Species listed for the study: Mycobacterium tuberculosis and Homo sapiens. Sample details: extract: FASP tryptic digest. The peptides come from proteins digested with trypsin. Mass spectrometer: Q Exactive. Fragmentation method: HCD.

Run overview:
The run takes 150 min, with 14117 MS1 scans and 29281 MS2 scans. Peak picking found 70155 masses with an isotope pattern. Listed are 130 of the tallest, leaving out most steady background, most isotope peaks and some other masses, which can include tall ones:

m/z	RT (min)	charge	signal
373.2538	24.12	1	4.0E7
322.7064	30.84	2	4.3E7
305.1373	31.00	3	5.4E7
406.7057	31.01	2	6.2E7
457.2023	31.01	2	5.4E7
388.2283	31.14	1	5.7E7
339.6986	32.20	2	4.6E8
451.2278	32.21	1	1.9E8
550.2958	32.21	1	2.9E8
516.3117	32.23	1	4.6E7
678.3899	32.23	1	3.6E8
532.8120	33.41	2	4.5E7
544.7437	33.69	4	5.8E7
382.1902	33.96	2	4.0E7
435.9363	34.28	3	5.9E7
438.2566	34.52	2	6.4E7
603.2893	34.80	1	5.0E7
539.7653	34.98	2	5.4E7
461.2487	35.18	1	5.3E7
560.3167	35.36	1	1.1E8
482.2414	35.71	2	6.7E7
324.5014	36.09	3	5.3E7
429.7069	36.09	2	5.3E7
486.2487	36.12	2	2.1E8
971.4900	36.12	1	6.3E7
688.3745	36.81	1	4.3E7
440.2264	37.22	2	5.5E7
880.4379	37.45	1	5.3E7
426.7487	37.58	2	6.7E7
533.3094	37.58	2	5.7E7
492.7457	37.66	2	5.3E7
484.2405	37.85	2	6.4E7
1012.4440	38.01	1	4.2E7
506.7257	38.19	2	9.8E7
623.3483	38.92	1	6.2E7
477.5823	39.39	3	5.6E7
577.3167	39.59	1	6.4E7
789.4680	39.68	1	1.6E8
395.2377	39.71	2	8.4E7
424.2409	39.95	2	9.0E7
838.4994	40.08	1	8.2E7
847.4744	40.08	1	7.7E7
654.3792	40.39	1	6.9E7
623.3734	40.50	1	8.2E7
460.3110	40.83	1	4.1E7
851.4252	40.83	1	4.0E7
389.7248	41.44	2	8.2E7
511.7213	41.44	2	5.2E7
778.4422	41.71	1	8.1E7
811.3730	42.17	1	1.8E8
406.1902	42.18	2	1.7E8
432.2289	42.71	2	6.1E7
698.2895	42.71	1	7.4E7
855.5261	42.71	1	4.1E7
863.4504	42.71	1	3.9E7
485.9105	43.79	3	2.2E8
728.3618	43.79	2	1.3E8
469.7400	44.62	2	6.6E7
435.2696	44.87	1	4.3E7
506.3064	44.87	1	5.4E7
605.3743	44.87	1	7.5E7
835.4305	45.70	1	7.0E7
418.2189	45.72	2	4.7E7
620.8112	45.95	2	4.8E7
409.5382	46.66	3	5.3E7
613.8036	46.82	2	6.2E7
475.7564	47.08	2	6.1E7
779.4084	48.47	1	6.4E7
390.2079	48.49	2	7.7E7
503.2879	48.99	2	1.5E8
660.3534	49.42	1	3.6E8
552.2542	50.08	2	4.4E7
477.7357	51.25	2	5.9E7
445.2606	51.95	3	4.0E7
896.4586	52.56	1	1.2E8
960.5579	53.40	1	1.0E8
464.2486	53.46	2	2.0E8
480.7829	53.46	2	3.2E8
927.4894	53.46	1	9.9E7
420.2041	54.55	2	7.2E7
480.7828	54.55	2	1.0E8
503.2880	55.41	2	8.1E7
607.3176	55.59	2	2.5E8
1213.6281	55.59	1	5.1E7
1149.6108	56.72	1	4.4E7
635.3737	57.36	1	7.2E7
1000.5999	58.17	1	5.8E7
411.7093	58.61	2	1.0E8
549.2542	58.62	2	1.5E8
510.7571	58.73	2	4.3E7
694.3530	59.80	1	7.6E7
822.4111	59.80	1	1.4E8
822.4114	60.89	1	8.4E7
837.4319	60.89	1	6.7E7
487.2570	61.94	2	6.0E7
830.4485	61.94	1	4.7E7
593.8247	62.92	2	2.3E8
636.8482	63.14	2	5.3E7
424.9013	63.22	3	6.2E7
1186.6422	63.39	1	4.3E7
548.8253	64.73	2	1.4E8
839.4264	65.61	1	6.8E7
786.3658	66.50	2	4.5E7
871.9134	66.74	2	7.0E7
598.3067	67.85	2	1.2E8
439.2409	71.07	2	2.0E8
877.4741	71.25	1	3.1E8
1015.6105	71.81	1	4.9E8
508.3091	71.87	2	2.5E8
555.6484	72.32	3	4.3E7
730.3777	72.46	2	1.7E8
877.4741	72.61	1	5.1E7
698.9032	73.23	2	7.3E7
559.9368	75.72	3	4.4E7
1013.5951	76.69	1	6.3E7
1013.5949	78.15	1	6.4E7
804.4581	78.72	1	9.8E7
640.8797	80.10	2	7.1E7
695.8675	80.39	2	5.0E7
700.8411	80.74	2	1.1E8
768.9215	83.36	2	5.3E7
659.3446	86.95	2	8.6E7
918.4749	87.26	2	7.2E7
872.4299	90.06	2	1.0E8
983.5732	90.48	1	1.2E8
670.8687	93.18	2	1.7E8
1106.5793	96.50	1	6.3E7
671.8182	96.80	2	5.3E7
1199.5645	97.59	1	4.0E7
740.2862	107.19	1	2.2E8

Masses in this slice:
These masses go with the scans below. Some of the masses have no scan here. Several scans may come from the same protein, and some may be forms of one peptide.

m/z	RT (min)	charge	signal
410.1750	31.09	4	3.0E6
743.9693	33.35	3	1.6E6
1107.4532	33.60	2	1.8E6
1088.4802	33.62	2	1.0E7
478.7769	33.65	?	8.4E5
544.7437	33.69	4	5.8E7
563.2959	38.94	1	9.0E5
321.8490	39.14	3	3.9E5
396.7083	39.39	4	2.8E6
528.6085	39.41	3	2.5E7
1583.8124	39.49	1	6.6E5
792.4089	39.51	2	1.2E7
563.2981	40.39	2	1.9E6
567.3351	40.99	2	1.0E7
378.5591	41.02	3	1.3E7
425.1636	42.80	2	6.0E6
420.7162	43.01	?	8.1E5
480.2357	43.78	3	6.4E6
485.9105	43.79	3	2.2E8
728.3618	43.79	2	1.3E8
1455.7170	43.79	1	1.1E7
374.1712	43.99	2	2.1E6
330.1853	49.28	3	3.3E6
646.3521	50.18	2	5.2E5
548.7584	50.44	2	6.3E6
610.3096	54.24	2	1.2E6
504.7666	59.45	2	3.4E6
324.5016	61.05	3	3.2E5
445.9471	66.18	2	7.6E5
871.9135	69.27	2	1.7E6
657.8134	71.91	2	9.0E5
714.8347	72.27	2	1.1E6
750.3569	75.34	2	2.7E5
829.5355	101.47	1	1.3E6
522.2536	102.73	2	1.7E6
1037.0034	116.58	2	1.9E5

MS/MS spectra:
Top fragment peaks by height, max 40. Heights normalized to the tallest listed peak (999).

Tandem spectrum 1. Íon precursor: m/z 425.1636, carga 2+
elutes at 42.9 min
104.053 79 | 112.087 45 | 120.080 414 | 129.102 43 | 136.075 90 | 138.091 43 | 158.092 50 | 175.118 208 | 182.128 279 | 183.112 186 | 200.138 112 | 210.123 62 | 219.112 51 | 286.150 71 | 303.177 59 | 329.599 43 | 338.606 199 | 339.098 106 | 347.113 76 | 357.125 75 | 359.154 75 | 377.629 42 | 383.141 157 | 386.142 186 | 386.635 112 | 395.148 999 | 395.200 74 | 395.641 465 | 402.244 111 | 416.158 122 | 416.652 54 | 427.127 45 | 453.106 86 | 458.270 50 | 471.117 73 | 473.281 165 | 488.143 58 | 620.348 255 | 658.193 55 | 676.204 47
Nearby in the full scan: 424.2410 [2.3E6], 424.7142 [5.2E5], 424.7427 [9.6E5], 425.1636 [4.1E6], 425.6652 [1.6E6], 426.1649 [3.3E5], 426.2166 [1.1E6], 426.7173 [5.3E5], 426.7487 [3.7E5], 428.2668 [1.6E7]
Peak identities: no ion series assigned
Suggested sequence: not identified

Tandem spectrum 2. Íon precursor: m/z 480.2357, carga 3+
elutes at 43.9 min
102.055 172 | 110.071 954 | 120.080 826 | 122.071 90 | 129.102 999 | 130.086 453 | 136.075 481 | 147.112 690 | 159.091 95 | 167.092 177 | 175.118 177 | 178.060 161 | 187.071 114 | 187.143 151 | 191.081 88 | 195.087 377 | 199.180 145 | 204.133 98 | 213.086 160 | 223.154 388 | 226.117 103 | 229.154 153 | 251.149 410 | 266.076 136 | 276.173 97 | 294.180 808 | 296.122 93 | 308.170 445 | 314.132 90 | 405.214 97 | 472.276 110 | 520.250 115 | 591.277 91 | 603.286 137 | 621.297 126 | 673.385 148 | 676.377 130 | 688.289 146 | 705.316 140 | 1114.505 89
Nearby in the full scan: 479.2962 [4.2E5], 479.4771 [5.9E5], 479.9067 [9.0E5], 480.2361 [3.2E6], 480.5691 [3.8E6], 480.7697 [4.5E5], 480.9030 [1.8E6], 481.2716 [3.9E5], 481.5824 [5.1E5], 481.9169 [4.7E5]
Peak identities:
102.055  E immonium
110.071  H immonium
120.080  F immonium
129.102  y1-H2O
130.086  y1-NH3
147.112  y1
167.092  internal GH-CO
187.071  internal GE
195.087  internal GH
213.086  internal PD
294.180  y2
296.122  internal PDT-H2O
308.170  b3
314.132  internal PDT
405.214  y3-H2O
520.250  b5
591.277  y5-NH3
603.286  b6-H2O
621.297  b6
688.289  y6-NH3
705.316  y6
1114.505  y10-NH3
Suggested sequence: LGHPDTLN(-nh3)QGEFK
Probability: 45%
Other contenders: LGHPDTLNQ(-nh3)GEFK (prob. 25%)

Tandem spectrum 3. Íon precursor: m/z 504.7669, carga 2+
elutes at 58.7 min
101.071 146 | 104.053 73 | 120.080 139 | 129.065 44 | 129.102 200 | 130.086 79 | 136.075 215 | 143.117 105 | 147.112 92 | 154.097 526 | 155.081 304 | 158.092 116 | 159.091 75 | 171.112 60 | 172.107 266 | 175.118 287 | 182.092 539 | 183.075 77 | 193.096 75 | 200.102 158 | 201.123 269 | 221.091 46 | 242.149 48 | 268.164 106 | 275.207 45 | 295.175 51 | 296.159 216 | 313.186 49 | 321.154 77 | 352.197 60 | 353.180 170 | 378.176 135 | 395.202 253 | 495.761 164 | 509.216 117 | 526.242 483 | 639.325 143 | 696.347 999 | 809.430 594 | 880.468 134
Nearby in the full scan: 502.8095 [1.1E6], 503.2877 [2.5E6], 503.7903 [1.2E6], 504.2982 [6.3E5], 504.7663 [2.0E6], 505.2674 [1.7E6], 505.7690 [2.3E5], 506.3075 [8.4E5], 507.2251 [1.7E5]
Peak identities:
101.071  a1
104.053  M immonium
136.075  Y immonium
143.117  internal IG-CO
158.092  y1-NH3
171.112  internal IG
172.107  a2
175.118  y1
182.092  b2-H2O
183.075  b2-NH3
193.096  internal GY-CO
200.102  b2
221.091  internal GY
242.149  internal AIG
295.175  b3-H2O
296.159  b3-NH3
313.186  b3
321.154  y2-NH3
352.197  b4-H2O
353.180  b4-NH3
378.176  y3-NH3
395.202  y3
495.761  parent-H2O++
509.216  y4-NH3
526.242  y4
639.325  y5
696.347  y6
809.430  y7
880.468  y8
Suggested sequence: QAIGLMGYR
Probability: 99%
Other contenders: none

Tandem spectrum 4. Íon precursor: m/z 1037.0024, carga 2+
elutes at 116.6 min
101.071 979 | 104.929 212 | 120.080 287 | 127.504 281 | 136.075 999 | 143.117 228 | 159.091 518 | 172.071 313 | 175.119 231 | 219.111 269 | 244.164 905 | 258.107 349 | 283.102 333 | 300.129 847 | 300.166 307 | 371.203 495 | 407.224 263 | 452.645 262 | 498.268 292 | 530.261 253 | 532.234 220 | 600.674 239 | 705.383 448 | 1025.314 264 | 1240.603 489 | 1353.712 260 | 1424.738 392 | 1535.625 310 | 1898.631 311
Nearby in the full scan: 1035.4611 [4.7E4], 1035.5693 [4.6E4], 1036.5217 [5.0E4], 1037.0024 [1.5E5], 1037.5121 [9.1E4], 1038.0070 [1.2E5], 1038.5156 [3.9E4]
Peak identities:
101.071  Q immonium
136.075  Y immonium
159.091  W immonium
172.071  b2
244.164  y2
283.102  b3-NH3
300.129  b3
371.203  internal WAL
407.224  y3
705.383  y6
1240.603  y11
1353.712  y12
1424.738  y13
Suggested sequence: GNQYWALSGYDILQGYPK
Probability: 90%
Other contenders: none

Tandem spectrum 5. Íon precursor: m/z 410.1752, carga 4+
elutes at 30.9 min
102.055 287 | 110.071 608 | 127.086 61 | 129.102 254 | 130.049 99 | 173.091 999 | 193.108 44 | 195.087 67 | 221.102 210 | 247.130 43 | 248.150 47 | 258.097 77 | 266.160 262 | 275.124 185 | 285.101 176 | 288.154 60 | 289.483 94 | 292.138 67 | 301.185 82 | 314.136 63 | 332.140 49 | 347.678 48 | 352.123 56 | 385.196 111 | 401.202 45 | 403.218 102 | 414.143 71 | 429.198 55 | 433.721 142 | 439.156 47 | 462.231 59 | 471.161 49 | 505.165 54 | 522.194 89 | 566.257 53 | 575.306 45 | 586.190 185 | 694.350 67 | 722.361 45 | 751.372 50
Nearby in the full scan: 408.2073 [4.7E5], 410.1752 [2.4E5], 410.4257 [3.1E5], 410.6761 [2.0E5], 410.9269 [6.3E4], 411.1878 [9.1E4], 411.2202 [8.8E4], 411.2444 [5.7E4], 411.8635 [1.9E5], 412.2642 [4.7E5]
Peak identities:
102.055  E immonium
110.071  H immonium
173.091  y2
195.087  internal GH
221.102  b2-CH4SO
247.130  internal HH-CO
266.160  internal HK
275.124  internal HH
285.101  b2
288.154  y5++
289.483  y8+++
292.138  internal PGH
301.185  y3
385.196  y7++
403.218  internal HHK
414.143  b3
429.198  internal PGHH
433.721  y8++
439.156  internal HEGD
462.231  y9++
471.161  b4
522.194  b5-CH4SO
566.257  internal PGHHH
575.306  y5
586.190  b5
694.350  internal PGHHHK
Suggested sequence: M(ox)HEGDEGPGHHHKPG
Probability: 98%
Other contenders: none

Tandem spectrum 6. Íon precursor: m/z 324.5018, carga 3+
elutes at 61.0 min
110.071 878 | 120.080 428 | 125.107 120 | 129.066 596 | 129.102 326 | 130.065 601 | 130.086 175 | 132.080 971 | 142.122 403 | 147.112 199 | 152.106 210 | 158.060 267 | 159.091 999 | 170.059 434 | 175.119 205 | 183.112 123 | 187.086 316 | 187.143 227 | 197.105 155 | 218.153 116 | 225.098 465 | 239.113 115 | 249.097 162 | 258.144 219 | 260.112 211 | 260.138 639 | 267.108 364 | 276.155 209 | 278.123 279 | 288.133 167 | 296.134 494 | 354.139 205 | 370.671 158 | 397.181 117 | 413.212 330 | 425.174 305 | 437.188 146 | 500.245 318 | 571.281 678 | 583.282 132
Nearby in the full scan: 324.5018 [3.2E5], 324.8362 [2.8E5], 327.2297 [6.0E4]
Peak identities:
110.071  H immonium
129.102  y1-H2O
130.086  y1-NH3
147.112  y1
159.091  W immonium
187.143  a2
258.144  y2-H2O
276.155  y2
278.123  internal ASH-H2O
296.134  internal ASH
354.139  internal SHE
370.671  y6-NH3++
413.212  y3
425.174  internal ASHE
500.245  y4
571.281  y5
Suggested sequence: LTWASHEK
Probability: 99%
Other contenders: none

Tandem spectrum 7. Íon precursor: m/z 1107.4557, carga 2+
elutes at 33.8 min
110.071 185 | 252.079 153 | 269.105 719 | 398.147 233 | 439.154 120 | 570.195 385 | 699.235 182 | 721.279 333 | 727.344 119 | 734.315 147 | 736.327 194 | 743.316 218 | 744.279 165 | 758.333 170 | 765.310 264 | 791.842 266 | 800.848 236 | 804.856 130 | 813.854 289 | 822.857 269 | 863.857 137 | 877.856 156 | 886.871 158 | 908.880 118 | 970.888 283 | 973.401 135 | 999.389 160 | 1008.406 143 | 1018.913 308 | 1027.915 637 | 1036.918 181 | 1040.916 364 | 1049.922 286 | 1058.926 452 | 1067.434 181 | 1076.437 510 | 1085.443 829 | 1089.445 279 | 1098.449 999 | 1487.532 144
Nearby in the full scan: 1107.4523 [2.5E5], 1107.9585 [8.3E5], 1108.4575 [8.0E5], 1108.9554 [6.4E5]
Peak identities: no ion series assigned
Suggested sequence: unassigned

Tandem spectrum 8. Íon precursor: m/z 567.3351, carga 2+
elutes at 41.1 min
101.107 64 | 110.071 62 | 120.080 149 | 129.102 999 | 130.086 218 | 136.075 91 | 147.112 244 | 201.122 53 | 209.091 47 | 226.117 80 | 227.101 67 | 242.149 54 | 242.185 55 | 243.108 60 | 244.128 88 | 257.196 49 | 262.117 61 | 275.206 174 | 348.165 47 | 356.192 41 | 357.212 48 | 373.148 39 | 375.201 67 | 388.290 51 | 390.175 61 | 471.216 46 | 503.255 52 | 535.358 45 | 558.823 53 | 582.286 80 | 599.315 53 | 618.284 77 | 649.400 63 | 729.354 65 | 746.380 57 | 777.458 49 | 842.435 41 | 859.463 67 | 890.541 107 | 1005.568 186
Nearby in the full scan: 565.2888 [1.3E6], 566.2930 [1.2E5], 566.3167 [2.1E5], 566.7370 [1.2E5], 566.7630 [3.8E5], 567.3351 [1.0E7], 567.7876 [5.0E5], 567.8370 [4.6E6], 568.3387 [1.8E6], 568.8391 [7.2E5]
Peak identities:
101.107  a1
120.080  F immonium
129.102  y1-H2O
130.086  y1-NH3
147.112  y1
226.117  b2-H2O
227.101  b2-NH3
242.149  internal LQ
242.185  internal LK
243.108  internal QN
244.128  b2
257.196  y2-H2O
262.117  internal NF
275.206  y2
356.192  internal LQN
357.212  b3
375.201  internal NFL
388.290  y3
390.175  internal QNF
471.216  internal DLQN
503.255  internal LQNF
535.358  y4
558.823  parent-NH3++
582.286  b5-NH3
599.315  b5
649.400  y5
729.354  b6-NH3
746.380  b6
777.458  y6
842.435  b7-NH3
859.463  b7
890.541  y7
1005.568  y8
Suggested sequence: KDLQNFLKK
Probability: 99%
Other contenders: none

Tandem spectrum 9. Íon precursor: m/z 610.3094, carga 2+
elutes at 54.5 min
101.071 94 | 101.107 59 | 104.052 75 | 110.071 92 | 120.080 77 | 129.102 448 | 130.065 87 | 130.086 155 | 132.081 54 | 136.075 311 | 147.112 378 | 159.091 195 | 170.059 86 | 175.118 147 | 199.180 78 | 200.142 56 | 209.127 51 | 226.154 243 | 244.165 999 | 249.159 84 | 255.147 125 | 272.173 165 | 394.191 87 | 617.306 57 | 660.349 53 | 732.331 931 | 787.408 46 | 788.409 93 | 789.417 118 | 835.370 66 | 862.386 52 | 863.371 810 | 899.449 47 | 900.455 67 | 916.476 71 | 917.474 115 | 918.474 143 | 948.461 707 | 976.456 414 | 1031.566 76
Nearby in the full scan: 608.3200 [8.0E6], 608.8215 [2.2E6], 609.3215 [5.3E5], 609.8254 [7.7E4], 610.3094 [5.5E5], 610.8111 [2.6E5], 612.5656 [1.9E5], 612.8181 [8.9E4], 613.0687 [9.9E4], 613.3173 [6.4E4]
Peak identities:
101.107  K immonium
104.052  M immonium
129.102  y1-H2O
130.086  y1-NH3
147.112  y1
226.154  y2-H2O
244.165  y2
617.306  b5
732.331  b6
863.371  b7
948.461  a8
976.456  b8
Suggested sequence: MTLRDDMIPK
Probability: 99%
Other contenders: none

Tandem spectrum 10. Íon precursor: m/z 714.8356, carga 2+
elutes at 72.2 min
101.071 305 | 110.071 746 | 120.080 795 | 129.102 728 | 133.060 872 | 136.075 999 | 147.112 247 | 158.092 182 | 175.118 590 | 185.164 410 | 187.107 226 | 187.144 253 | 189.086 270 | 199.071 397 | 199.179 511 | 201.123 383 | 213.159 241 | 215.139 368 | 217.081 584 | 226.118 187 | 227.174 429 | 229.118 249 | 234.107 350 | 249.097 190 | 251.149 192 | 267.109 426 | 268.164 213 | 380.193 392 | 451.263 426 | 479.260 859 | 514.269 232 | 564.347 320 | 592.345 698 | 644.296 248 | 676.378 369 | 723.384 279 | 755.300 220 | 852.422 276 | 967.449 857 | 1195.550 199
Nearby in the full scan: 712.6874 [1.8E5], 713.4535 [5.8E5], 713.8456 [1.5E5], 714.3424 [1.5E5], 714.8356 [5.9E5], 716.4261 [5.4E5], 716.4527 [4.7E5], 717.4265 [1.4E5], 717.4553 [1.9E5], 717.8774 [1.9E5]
Peak identities:
110.071  H immonium
133.060  y1
185.164  a2
213.159  b2
217.081  y2-NH3
234.107  y2
380.193  internal IEH
451.263  a4
479.260  b4
564.347  a5
592.345  b5
723.384  b6
852.422  b7
967.449  b8
1195.550  b10
Suggested sequence: VIEHIMEDLDTN
Probability: 99%
Other contenders: none

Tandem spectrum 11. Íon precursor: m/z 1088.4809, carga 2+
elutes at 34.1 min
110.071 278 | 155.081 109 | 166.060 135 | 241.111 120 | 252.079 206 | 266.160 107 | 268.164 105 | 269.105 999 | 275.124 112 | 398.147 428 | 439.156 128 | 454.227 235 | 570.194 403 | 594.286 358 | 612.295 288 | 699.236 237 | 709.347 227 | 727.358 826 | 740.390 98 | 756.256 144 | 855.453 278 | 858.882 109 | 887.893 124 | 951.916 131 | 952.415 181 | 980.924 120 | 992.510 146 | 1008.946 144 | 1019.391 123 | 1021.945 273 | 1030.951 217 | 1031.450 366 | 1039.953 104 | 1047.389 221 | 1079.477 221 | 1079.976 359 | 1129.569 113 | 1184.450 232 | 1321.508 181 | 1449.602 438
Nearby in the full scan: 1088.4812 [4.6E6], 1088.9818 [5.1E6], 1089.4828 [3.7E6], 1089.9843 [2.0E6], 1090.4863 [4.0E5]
Peak identities:
110.071  H immonium
155.081  internal GP
241.111  a2
266.160  internal HK
268.164  internal PGL
269.105  b2
275.124  internal HH
398.147  b3
439.156  internal HEGD
454.227  internal PGLGE
570.194  b5
612.295  y7-H2O
699.236  b6
709.347  y8-H2O
727.358  y8
756.256  b7
855.453  y9
858.882  b16++
951.916  b18++
952.415  b18++ isotope
992.510  y10
1019.391  a10
1021.945  b20-H2O++
1030.951  b20++
1031.450  b20++ isotope
1047.389  b10
1079.477  parent-H2O++
1079.976  parent-NH3++
1129.569  y11
1184.450  b11
1321.508  b12
1449.602  b13
Suggested sequence: MHEGDEGPGHHHKPGLGEGTP
Probability: 99%
Other contenders: none

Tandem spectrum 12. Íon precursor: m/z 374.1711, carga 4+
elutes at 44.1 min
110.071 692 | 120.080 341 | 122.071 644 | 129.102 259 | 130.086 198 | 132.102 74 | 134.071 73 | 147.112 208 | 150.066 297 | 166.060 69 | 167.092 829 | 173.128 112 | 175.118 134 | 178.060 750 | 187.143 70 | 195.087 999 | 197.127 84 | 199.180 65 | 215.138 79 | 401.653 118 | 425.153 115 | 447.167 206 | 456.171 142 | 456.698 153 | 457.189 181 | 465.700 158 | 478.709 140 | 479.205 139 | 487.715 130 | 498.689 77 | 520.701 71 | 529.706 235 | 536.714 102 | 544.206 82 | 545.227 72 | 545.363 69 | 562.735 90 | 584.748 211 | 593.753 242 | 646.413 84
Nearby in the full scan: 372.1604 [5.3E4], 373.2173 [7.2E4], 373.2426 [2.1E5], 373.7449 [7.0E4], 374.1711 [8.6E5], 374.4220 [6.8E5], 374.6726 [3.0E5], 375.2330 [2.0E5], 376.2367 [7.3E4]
Peak identities:
110.071  H immonium
120.080  F immonium
129.102  y1-H2O
130.086  y1-NH3
147.112  y1
478.709  y8-H2O++
479.205  y8-NH3++
487.715  y8++
536.714  y9-NH3++
545.227  y9++
584.748  y10-H2O++
593.753  y10++
Suggested sequence: LGHPDTLNQGEFK + a calcium ion in place of two protons (+37.947 Da) (site open)
Probability: 40%
Other contenders: none

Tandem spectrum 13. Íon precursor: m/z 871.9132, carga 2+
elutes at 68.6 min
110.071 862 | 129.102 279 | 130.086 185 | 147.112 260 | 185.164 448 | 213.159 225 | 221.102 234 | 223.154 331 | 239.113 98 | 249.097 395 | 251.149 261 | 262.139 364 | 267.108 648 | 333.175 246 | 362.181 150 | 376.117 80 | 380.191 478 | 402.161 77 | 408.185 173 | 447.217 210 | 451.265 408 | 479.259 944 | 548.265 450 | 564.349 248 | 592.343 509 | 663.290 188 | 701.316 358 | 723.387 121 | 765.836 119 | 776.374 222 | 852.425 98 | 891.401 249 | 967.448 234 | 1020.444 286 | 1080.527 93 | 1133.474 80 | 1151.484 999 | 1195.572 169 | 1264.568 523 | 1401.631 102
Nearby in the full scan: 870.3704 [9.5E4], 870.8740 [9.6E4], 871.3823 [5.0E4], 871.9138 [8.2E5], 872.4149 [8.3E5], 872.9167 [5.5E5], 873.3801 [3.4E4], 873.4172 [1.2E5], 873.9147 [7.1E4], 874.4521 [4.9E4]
Compared with scan 10, the neutral mass is about 314.16 Da heavier. The peaks in common include scan 10's b2, b4, b5, b6, b7, b8 and b10. Moved by the same mass: scan 10's y1 to 447.217 (y4 here), y2 to 548.265 (y5 here).
Peak identities:
110.071  H immonium
129.102  y1-H2O
130.086  y1-NH3
147.112  y1
185.164  a2
213.159  b2
223.154  internal HI-CO
239.113  internal EH-CO
249.097  internal EH-H2O
251.149  internal HI
262.139  y2
267.108  internal EH
333.175  y3
362.181  internal IEH-H2O
376.117  internal MED
380.191  internal IEH
402.161  internal DTNA
447.217  y4
451.265  a4
479.259  b4
548.265  y5
564.349  a5
592.343  b5
663.290  y6
701.316  y12++
723.387  b6
765.836  y13++
776.374  y7
852.425  b7
891.401  y8
967.448  b8
1020.444  y9
1080.527  b9
1133.474  y10-H2O
1151.484  y10
1195.572  b10
1264.568  y11
1401.631  y12
Suggested sequence: VIEHIMEDLDTNADK
Probability: 99%
Other contenders: none

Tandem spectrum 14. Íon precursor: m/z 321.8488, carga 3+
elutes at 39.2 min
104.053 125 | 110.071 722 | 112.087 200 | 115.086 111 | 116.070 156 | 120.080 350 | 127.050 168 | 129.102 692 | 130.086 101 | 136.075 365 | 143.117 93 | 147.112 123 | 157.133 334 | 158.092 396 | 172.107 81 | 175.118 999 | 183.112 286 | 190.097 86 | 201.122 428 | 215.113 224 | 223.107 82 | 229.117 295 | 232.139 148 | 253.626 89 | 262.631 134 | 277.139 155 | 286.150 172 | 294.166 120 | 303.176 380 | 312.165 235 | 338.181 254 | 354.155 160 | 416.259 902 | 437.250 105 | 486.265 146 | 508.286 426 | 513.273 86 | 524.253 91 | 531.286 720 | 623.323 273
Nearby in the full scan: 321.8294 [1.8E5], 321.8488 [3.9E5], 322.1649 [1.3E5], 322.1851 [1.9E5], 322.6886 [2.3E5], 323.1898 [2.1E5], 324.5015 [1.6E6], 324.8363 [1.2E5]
Peak identities:
110.071  H immonium
112.087  R-NH3 immonium
129.102  a2
312.165  y5++
486.265  y4
623.323  y5
Suggested sequence: GVALHRPDV
Probability: 50%
Other contenders: IARDGLYR (prob. 5%)

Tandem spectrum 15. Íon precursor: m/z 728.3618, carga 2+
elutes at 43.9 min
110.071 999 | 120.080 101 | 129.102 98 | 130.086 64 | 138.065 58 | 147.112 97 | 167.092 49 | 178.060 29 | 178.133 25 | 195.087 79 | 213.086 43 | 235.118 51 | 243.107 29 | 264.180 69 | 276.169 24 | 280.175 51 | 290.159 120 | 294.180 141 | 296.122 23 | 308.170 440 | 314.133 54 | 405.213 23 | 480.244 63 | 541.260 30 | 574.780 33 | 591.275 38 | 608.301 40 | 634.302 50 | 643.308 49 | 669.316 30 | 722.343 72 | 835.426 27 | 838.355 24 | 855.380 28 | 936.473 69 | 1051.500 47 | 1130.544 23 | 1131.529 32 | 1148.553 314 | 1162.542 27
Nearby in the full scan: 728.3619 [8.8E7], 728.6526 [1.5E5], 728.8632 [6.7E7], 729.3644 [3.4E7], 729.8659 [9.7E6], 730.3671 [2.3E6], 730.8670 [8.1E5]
Peak identities:
110.071  H immonium
120.080  F immonium
129.102  y1-H2O
130.086  y1-NH3
147.112  y1
167.092  internal GH-CO
195.087  internal GH
213.086  internal PD
235.118  internal HP
243.107  internal NQ
276.169  y2-H2O
280.175  a3
290.159  b3-H2O
294.180  y2
296.122  internal PDT-H2O
308.170  b3
314.133  internal PDT
405.213  y3-H2O
480.244  y4
541.260  internal PDTLN
574.780  y10++
591.275  y5-NH3
608.301  y5
634.302  y11-H2O++
643.308  y11++
669.316  internal PDTLNQ
722.343  y6
835.426  y7
936.473  y8
1051.500  y9
1130.544  y10-H2O
1131.529  y10-NH3
1148.553  y10
1162.542  b11
Suggested sequence: LGHPDTLNQGEFK
Probability: 99%
Other contenders: none

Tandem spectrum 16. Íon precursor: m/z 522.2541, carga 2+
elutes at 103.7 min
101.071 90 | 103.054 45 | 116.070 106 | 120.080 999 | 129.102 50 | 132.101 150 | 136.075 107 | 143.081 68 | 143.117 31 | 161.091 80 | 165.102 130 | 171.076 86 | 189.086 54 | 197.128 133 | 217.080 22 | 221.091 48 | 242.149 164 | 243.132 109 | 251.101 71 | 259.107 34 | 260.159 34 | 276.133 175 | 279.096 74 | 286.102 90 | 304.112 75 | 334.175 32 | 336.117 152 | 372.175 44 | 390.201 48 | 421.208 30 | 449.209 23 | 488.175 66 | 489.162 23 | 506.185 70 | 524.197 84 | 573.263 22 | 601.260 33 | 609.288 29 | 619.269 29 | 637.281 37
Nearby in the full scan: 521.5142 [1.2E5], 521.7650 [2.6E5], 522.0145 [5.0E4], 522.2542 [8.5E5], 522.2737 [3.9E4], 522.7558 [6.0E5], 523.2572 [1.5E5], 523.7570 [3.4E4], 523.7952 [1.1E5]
Peak identities:
101.071  Q immonium
120.080  F immonium
132.101  y1
136.075  Y immonium
161.091  a2
171.076  b2-H2O
189.086  b2
217.080  internal TD
221.091  internal YG
242.149  y2-H2O
243.132  y2-NH3
251.101  internal DY-CO
260.159  y2
276.133  internal FQ
279.096  internal DY
286.102  b3-H2O
304.112  b3
334.175  internal YGI
336.117  internal DYG
390.201  y3-NH3
506.185  b5-H2O
524.197  b5
609.288  a6
619.269  b6-H2O
637.281  b6
Suggested sequence: STDYGIFQI
Probability: 99%
Other contenders: none

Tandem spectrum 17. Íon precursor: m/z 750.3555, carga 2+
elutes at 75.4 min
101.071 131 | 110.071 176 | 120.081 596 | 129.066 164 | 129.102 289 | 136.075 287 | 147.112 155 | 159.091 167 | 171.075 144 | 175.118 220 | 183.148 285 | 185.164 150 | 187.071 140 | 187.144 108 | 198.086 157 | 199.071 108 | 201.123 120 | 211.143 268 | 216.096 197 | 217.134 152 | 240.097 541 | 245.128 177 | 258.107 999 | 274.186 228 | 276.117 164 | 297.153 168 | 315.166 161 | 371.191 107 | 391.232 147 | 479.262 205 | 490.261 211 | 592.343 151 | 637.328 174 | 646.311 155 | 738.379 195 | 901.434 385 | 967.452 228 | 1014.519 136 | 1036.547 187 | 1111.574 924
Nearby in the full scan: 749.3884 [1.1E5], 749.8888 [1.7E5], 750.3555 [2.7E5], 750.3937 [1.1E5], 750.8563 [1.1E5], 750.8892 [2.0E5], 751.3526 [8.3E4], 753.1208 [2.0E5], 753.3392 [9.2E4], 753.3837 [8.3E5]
Relative to scan 10, the neutral mass is about 71.04 Da heavier. Shared peaks include scan 10's b4, b5 and b8.
Peak identities:
110.071  H immonium
185.164  a2
187.071  y2-NH3
479.262  b4
592.343  b5
967.452  b8
Suggested sequence: VIEHIMEDLDTNA
Probability: 65%
Other contenders: none

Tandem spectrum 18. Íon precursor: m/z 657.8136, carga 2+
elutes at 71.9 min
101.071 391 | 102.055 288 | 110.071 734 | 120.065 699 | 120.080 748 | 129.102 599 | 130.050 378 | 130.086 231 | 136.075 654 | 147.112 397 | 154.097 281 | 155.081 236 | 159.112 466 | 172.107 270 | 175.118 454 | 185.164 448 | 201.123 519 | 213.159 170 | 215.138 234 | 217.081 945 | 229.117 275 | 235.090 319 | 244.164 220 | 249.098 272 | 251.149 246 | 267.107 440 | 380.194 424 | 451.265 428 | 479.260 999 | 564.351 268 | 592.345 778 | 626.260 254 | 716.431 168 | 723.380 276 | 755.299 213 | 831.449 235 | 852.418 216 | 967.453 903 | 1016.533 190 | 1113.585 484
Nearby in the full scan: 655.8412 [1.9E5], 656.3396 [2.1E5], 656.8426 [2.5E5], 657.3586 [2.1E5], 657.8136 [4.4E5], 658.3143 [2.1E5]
Against scan 10, this peptide measures about 114.04 Da lighter. Shared peaks include that scan's b2, b4, b5, b6, b7 and b8. Moved by the same mass: scan 10's y2 to 120.065 (y1 here).
Peak identities:
102.055  y1-H2O
110.071  H immonium
120.065  y1
185.164  a2
201.123  internal DL-CO
213.159  b2
217.081  y2-H2O
229.117  internal DL
235.090  y2
249.098  internal EH-H2O
251.149  internal HI
267.107  internal EH
380.194  internal IEH
451.265  a4
479.260  b4
564.351  a5
592.345  b5
723.380  b6
852.418  b7
967.453  b8
Suggested sequence: VIEHIMEDLDT
Probability: 99%
Other contenders: none

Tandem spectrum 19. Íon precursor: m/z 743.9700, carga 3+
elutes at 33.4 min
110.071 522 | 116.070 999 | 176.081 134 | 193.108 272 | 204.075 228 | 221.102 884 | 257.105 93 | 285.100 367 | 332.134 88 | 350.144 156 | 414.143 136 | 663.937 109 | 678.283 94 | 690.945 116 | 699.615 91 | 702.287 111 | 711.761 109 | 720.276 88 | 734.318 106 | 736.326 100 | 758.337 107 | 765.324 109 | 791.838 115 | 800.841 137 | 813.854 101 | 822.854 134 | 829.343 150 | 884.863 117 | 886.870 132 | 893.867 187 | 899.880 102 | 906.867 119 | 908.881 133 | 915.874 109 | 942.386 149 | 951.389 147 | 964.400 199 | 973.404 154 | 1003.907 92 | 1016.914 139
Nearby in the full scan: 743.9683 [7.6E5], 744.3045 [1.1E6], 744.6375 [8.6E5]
Peak identities:
110.071  H immonium
116.070  y1
221.102  b2-CH4SO
257.105  a2
285.100  b2
350.144  b3-CH4SO
414.143  b3
758.337  y15++
813.854  y16-H2O++
822.854  y16++
886.870  b17-NH3++
899.880  y18-H2O++
908.881  y18++
964.400  y19-H2O++
973.404  y19++
Suggested sequence: M(ox)HEGDEGPGHHHKPGLGEGTP + a calcium ion in place of two protons (+37.947 Da) (site open)
Probability: 40%
Other contenders: none

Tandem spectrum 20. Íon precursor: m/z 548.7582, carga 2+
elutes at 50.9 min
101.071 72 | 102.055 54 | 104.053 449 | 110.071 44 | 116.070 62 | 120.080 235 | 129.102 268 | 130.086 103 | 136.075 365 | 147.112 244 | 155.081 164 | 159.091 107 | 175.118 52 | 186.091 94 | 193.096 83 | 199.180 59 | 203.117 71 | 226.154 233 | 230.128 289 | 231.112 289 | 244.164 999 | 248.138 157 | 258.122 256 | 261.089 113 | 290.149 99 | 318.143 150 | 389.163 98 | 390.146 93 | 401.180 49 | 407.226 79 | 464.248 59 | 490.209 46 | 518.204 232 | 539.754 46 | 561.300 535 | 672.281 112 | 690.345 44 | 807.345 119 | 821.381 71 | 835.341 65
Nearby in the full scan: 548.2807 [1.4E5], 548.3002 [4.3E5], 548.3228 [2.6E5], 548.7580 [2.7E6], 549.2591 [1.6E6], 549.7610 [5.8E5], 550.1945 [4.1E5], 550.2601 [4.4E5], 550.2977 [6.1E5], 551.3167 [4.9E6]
Peak identities:
101.071  a1
102.055  E immonium
104.053  M immonium
120.080  F immonium
129.102  y1-H2O
130.086  y1-NH3
136.075  Y immonium
147.112  y1
155.081  internal PG
226.154  y2-H2O
244.164  y2
248.138  a2
258.122  b2-H2O
261.089  internal ME
318.143  internal PGY
389.163  b3-H2O
390.146  b3-NH3
407.226  y3
464.248  y4
518.204  b4-H2O
539.754  parent-H2O++
561.300  y5
672.281  b6-H2O
690.345  y6
821.381  y7
835.341  b7-H2O
Suggested sequence: QFMEPGYPK
Probability: 99%
Other contenders: none

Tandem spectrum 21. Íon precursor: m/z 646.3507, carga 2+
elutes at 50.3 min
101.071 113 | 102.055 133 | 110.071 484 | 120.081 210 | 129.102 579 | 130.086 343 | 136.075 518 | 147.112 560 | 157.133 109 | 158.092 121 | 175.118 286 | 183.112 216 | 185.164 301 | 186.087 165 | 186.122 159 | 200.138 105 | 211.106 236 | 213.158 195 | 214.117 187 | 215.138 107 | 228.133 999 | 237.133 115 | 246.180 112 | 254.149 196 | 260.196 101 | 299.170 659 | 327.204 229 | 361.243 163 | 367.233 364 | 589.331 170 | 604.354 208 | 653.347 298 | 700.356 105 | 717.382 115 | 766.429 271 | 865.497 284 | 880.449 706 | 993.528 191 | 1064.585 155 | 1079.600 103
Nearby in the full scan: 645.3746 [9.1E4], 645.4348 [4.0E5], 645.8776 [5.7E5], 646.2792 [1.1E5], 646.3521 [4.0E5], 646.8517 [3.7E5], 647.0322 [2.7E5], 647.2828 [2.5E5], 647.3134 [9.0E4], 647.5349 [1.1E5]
Peak identities:
101.071  Q immonium
129.102  y1-H2O
130.086  y1-NH3
136.075  Y immonium
147.112  y1
158.092  internal NA-CO
186.087  internal NA
200.138  a2
211.106  b2-NH3
215.138  internal LT
228.133  b2
299.170  b3
361.243  y3
589.331  y5
700.356  y6-NH3
717.382  y6
880.449  y7
993.528  y8
Suggested sequence: LNAIYQNNLTK
Probability: 98%
Other contenders: none

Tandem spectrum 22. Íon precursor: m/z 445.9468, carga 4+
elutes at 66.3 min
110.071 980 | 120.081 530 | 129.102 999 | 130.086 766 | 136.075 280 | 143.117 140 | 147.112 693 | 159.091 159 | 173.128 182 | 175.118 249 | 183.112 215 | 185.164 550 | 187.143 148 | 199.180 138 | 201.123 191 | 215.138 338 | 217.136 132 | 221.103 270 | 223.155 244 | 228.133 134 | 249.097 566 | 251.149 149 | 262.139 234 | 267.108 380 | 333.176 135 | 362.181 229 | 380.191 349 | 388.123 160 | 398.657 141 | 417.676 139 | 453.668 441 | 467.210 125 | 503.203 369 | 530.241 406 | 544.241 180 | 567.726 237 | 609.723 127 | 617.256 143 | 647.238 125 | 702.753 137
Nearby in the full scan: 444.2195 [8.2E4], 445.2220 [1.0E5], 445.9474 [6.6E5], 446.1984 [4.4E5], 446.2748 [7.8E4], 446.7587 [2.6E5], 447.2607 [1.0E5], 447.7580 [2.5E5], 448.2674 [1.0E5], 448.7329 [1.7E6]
Peak identities:
110.071  H immonium
129.102  y1-H2O
130.086  y1-NH3
147.112  y1
185.164  a2
262.139  y2
333.176  y3
362.181  internal IEH-H2O
380.191  internal IEH
503.203  b8++
617.256  b10++
Suggested sequence: VIEHIMEDLDTNADK with a calcium ion in place of two protons (+37.947 Da); the site is not settled
Probability: 40%
Other contenders: none

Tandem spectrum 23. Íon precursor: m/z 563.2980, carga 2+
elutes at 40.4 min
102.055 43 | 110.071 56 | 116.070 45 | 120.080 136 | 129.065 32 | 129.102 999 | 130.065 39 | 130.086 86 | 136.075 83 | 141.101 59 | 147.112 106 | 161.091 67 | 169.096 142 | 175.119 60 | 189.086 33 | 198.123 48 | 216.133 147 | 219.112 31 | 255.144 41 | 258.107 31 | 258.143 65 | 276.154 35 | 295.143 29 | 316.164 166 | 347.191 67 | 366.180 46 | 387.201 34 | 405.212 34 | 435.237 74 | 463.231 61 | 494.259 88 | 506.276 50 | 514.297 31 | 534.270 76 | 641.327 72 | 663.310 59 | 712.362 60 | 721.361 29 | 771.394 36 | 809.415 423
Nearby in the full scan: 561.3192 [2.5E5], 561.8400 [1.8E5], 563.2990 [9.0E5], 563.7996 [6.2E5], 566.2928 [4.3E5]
Peak identities:
102.055  E immonium
120.080  F immonium
129.102  y1-H2O
130.086  y1-NH3
147.112  y1
161.091  a2
189.086  b2
258.143  y2-H2O
276.154  y2
316.164  internal PAF
347.191  y3
366.180  internal AFF
405.212  y7++
463.231  internal PAFF
494.259  y4
534.270  internal PAFFA
641.327  y5
663.310  internal PAFFAE
712.362  y6
809.415  y7
Suggested sequence: TSKPAFFAEK
Probability: 99%
Other contenders: none

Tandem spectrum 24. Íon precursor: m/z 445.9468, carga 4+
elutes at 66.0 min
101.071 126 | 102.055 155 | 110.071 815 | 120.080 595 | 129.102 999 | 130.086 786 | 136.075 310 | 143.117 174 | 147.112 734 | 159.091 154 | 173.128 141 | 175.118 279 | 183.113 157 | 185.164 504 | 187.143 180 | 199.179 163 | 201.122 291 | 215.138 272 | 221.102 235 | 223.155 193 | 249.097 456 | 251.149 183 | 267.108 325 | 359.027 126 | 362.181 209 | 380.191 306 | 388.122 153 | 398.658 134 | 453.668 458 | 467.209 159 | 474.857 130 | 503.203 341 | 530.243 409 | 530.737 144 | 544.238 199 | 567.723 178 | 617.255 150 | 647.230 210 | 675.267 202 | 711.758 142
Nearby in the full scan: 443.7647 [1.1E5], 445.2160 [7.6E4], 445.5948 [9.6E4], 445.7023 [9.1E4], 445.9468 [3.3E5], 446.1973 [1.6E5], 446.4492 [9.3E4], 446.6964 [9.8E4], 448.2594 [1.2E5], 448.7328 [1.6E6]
Peak identities:
102.055  E immonium
110.071  H immonium
129.102  y1-H2O
130.086  y1-NH3
147.112  y1
185.164  a2
362.181  internal IEH-H2O
380.191  internal IEH
503.203  b8++
617.255  b10++
Suggested sequence: VIEHIMEDLDTNADK + a calcium ion in place of two protons (+37.947 Da) (site open)
Probability: 40%
Other contenders: none

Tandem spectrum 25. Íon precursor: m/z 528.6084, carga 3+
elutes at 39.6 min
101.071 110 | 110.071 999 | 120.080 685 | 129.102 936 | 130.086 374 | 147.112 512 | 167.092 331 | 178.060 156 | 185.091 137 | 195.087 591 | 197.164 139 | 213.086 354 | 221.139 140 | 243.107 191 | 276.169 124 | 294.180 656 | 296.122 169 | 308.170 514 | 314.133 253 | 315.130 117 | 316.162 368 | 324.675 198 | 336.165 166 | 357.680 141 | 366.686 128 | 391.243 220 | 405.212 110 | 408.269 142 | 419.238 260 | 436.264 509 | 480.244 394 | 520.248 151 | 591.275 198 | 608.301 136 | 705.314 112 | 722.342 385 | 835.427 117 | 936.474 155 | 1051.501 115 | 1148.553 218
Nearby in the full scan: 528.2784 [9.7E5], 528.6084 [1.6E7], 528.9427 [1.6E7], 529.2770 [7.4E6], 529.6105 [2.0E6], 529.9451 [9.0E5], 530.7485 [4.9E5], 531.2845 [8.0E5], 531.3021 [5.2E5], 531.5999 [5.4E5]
Compared with scan 15, this peptide measures about 128.09 Da heavier. The peaks in common include scan 15's y2, y4, y5, y6, y7, y8, y9 and y10. Shifted by that mass: that scan's b3 to 436.264 (b4 here).
Peak identities:
101.071  Q immonium
110.071  H immonium
120.080  F immonium
129.102  y1-H2O
130.086  y1-NH3
147.112  y1
167.092  internal GH-CO
185.091  internal PD-CO
195.087  internal GH
213.086  internal PD
243.107  internal NQ
276.169  y2-H2O
294.180  y2
296.122  internal PDT-H2O
308.170  internal LGH
314.133  internal PDT
315.130  internal QGE
316.162  b6-NH3++
324.675  b6++
366.686  b7-NH3++
405.212  y3-H2O
408.269  a4
419.238  b4-NH3
436.264  b4
480.244  y4
591.275  y5-NH3
608.301  y5
705.314  y6-NH3
722.342  y6
835.427  y7
936.474  y8
1051.501  y9
1148.553  y10
Suggested sequence: KLGHPDTLNQGEFK
Probability: 99%
Other contenders: none

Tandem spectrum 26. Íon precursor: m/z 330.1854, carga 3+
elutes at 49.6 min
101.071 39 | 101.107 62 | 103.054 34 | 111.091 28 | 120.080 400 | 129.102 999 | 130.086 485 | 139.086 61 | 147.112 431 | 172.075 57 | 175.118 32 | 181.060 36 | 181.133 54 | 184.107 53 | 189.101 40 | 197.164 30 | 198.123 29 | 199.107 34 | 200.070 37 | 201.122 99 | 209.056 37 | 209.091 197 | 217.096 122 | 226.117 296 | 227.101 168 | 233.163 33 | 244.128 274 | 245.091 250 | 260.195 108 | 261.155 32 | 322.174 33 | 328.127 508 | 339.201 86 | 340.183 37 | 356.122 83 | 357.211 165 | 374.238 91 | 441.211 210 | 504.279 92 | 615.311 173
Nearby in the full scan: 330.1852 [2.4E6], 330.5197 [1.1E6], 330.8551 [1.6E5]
Peak identities:
101.071  Q immonium
101.107  a1
120.080  F immonium
129.102  y1-H2O
130.086  y1-NH3
147.112  y1
217.096  internal N(-nh3)F-CO
226.117  b2-H2O
227.101  b2-NH3
244.128  b2
245.091  internal N(-nh3)F
260.195  y2
339.201  b3-H2O
340.183  b3-NH3
357.211  b3
504.279  y4
615.311  y5-NH3
Suggested sequence: KDLQN(-nh3)FLK
Probability: 45%
Other contenders: KDLQ(-nh3)NFLK (prob. 30%)

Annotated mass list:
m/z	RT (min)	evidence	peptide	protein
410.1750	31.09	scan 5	M(ox)HEGDEGPGHHHKPG	S100A9
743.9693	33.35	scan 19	M(ox)HEGDEGPGHHHKPGLGEGTP + a calcium ion in place of two protons (+37.947 Da) (site open) (only a guess)	S100A9, if the peptide is right
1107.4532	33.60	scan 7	not assigned	-
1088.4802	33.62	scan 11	MHEGDEGPGHHHKPGLGEGTP	S100A9
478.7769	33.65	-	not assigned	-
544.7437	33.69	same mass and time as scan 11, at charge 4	MHEGDEGPGHHHKPGLGEGTP	S100A9
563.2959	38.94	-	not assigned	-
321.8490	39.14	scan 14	GVALHRPDV (only a guess)	IGHM (or a close relative), if the peptide is right
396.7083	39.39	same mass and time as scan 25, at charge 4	KLGHPDTLNQGEFK	S100A9
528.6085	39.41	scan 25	KLGHPDTLNQGEFK	S100A9
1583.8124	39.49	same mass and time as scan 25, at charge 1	KLGHPDTLNQGEFK	S100A9
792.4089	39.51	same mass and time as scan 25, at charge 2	KLGHPDTLNQGEFK	S100A9
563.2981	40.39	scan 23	TSKPAFFAEK	ANXA1
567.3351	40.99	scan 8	KDLQNFLKK	S100A9
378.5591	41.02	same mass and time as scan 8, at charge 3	KDLQNFLKK	S100A9
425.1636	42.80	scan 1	not assigned	-
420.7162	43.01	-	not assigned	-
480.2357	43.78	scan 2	LGHPDTLN(-nh3)QGEFK (only a guess)	S100A9, if the peptide is right
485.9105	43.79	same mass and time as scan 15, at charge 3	LGHPDTLNQGEFK	S100A9
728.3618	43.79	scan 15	LGHPDTLNQGEFK	S100A9
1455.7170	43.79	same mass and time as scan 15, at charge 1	LGHPDTLNQGEFK	S100A9
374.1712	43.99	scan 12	LGHPDTLNQGEFK and a calcium ion in place of two protons (+37.947 Da), position not fixed by the fragments (only a guess)	S100A9, if the peptide is right
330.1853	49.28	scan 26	KDLQN(-nh3)FLK (only a guess)	S100A9, if the peptide is right
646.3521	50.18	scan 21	LNAIYQNNLTK	GSR
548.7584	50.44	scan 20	QFMEPGYPK	MMP8
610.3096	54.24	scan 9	MTLRDDMIPK	BPI
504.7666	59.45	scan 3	QAIGLMGYR	GCA
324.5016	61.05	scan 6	LTWASHEK	S100A9
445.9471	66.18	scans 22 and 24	VIEHIMEDLDTNADK with a calcium ion in place of two protons (+37.947 Da) (unlocalised) (only a guess)	S100A9, if the peptide is right
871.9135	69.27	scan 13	VIEHIMEDLDTNADK	S100A9
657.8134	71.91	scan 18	VIEHIMEDLDT	S100A9
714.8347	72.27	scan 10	VIEHIMEDLDTN	S100A9
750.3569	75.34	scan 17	VIEHIMEDLDTNA (uncertain)	S100A9, if the peptide is right
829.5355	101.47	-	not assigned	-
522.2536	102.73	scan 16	STDYGIFQI	LYZ
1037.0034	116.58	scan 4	GNQYWALSGYDILQGYPK	MMP8

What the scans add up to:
- Scans 4 and 20: 2 peptides of Neutrophil collagenase (MMP8, P22894). These scans cover residues 346-363 and 403-411 of its 467 residues.
- Scans 5, 6, 8, 10, 11, 13, 15, 18 and 25: 9 peptides of Protein S100-A9 (S100A9, P06702). These scans cover residues 25-38, 43-51, 58-72 and 86-114 of its 114 residues. Scans 2, 12, 17, 19, 22, 24 and 26 may belong here too.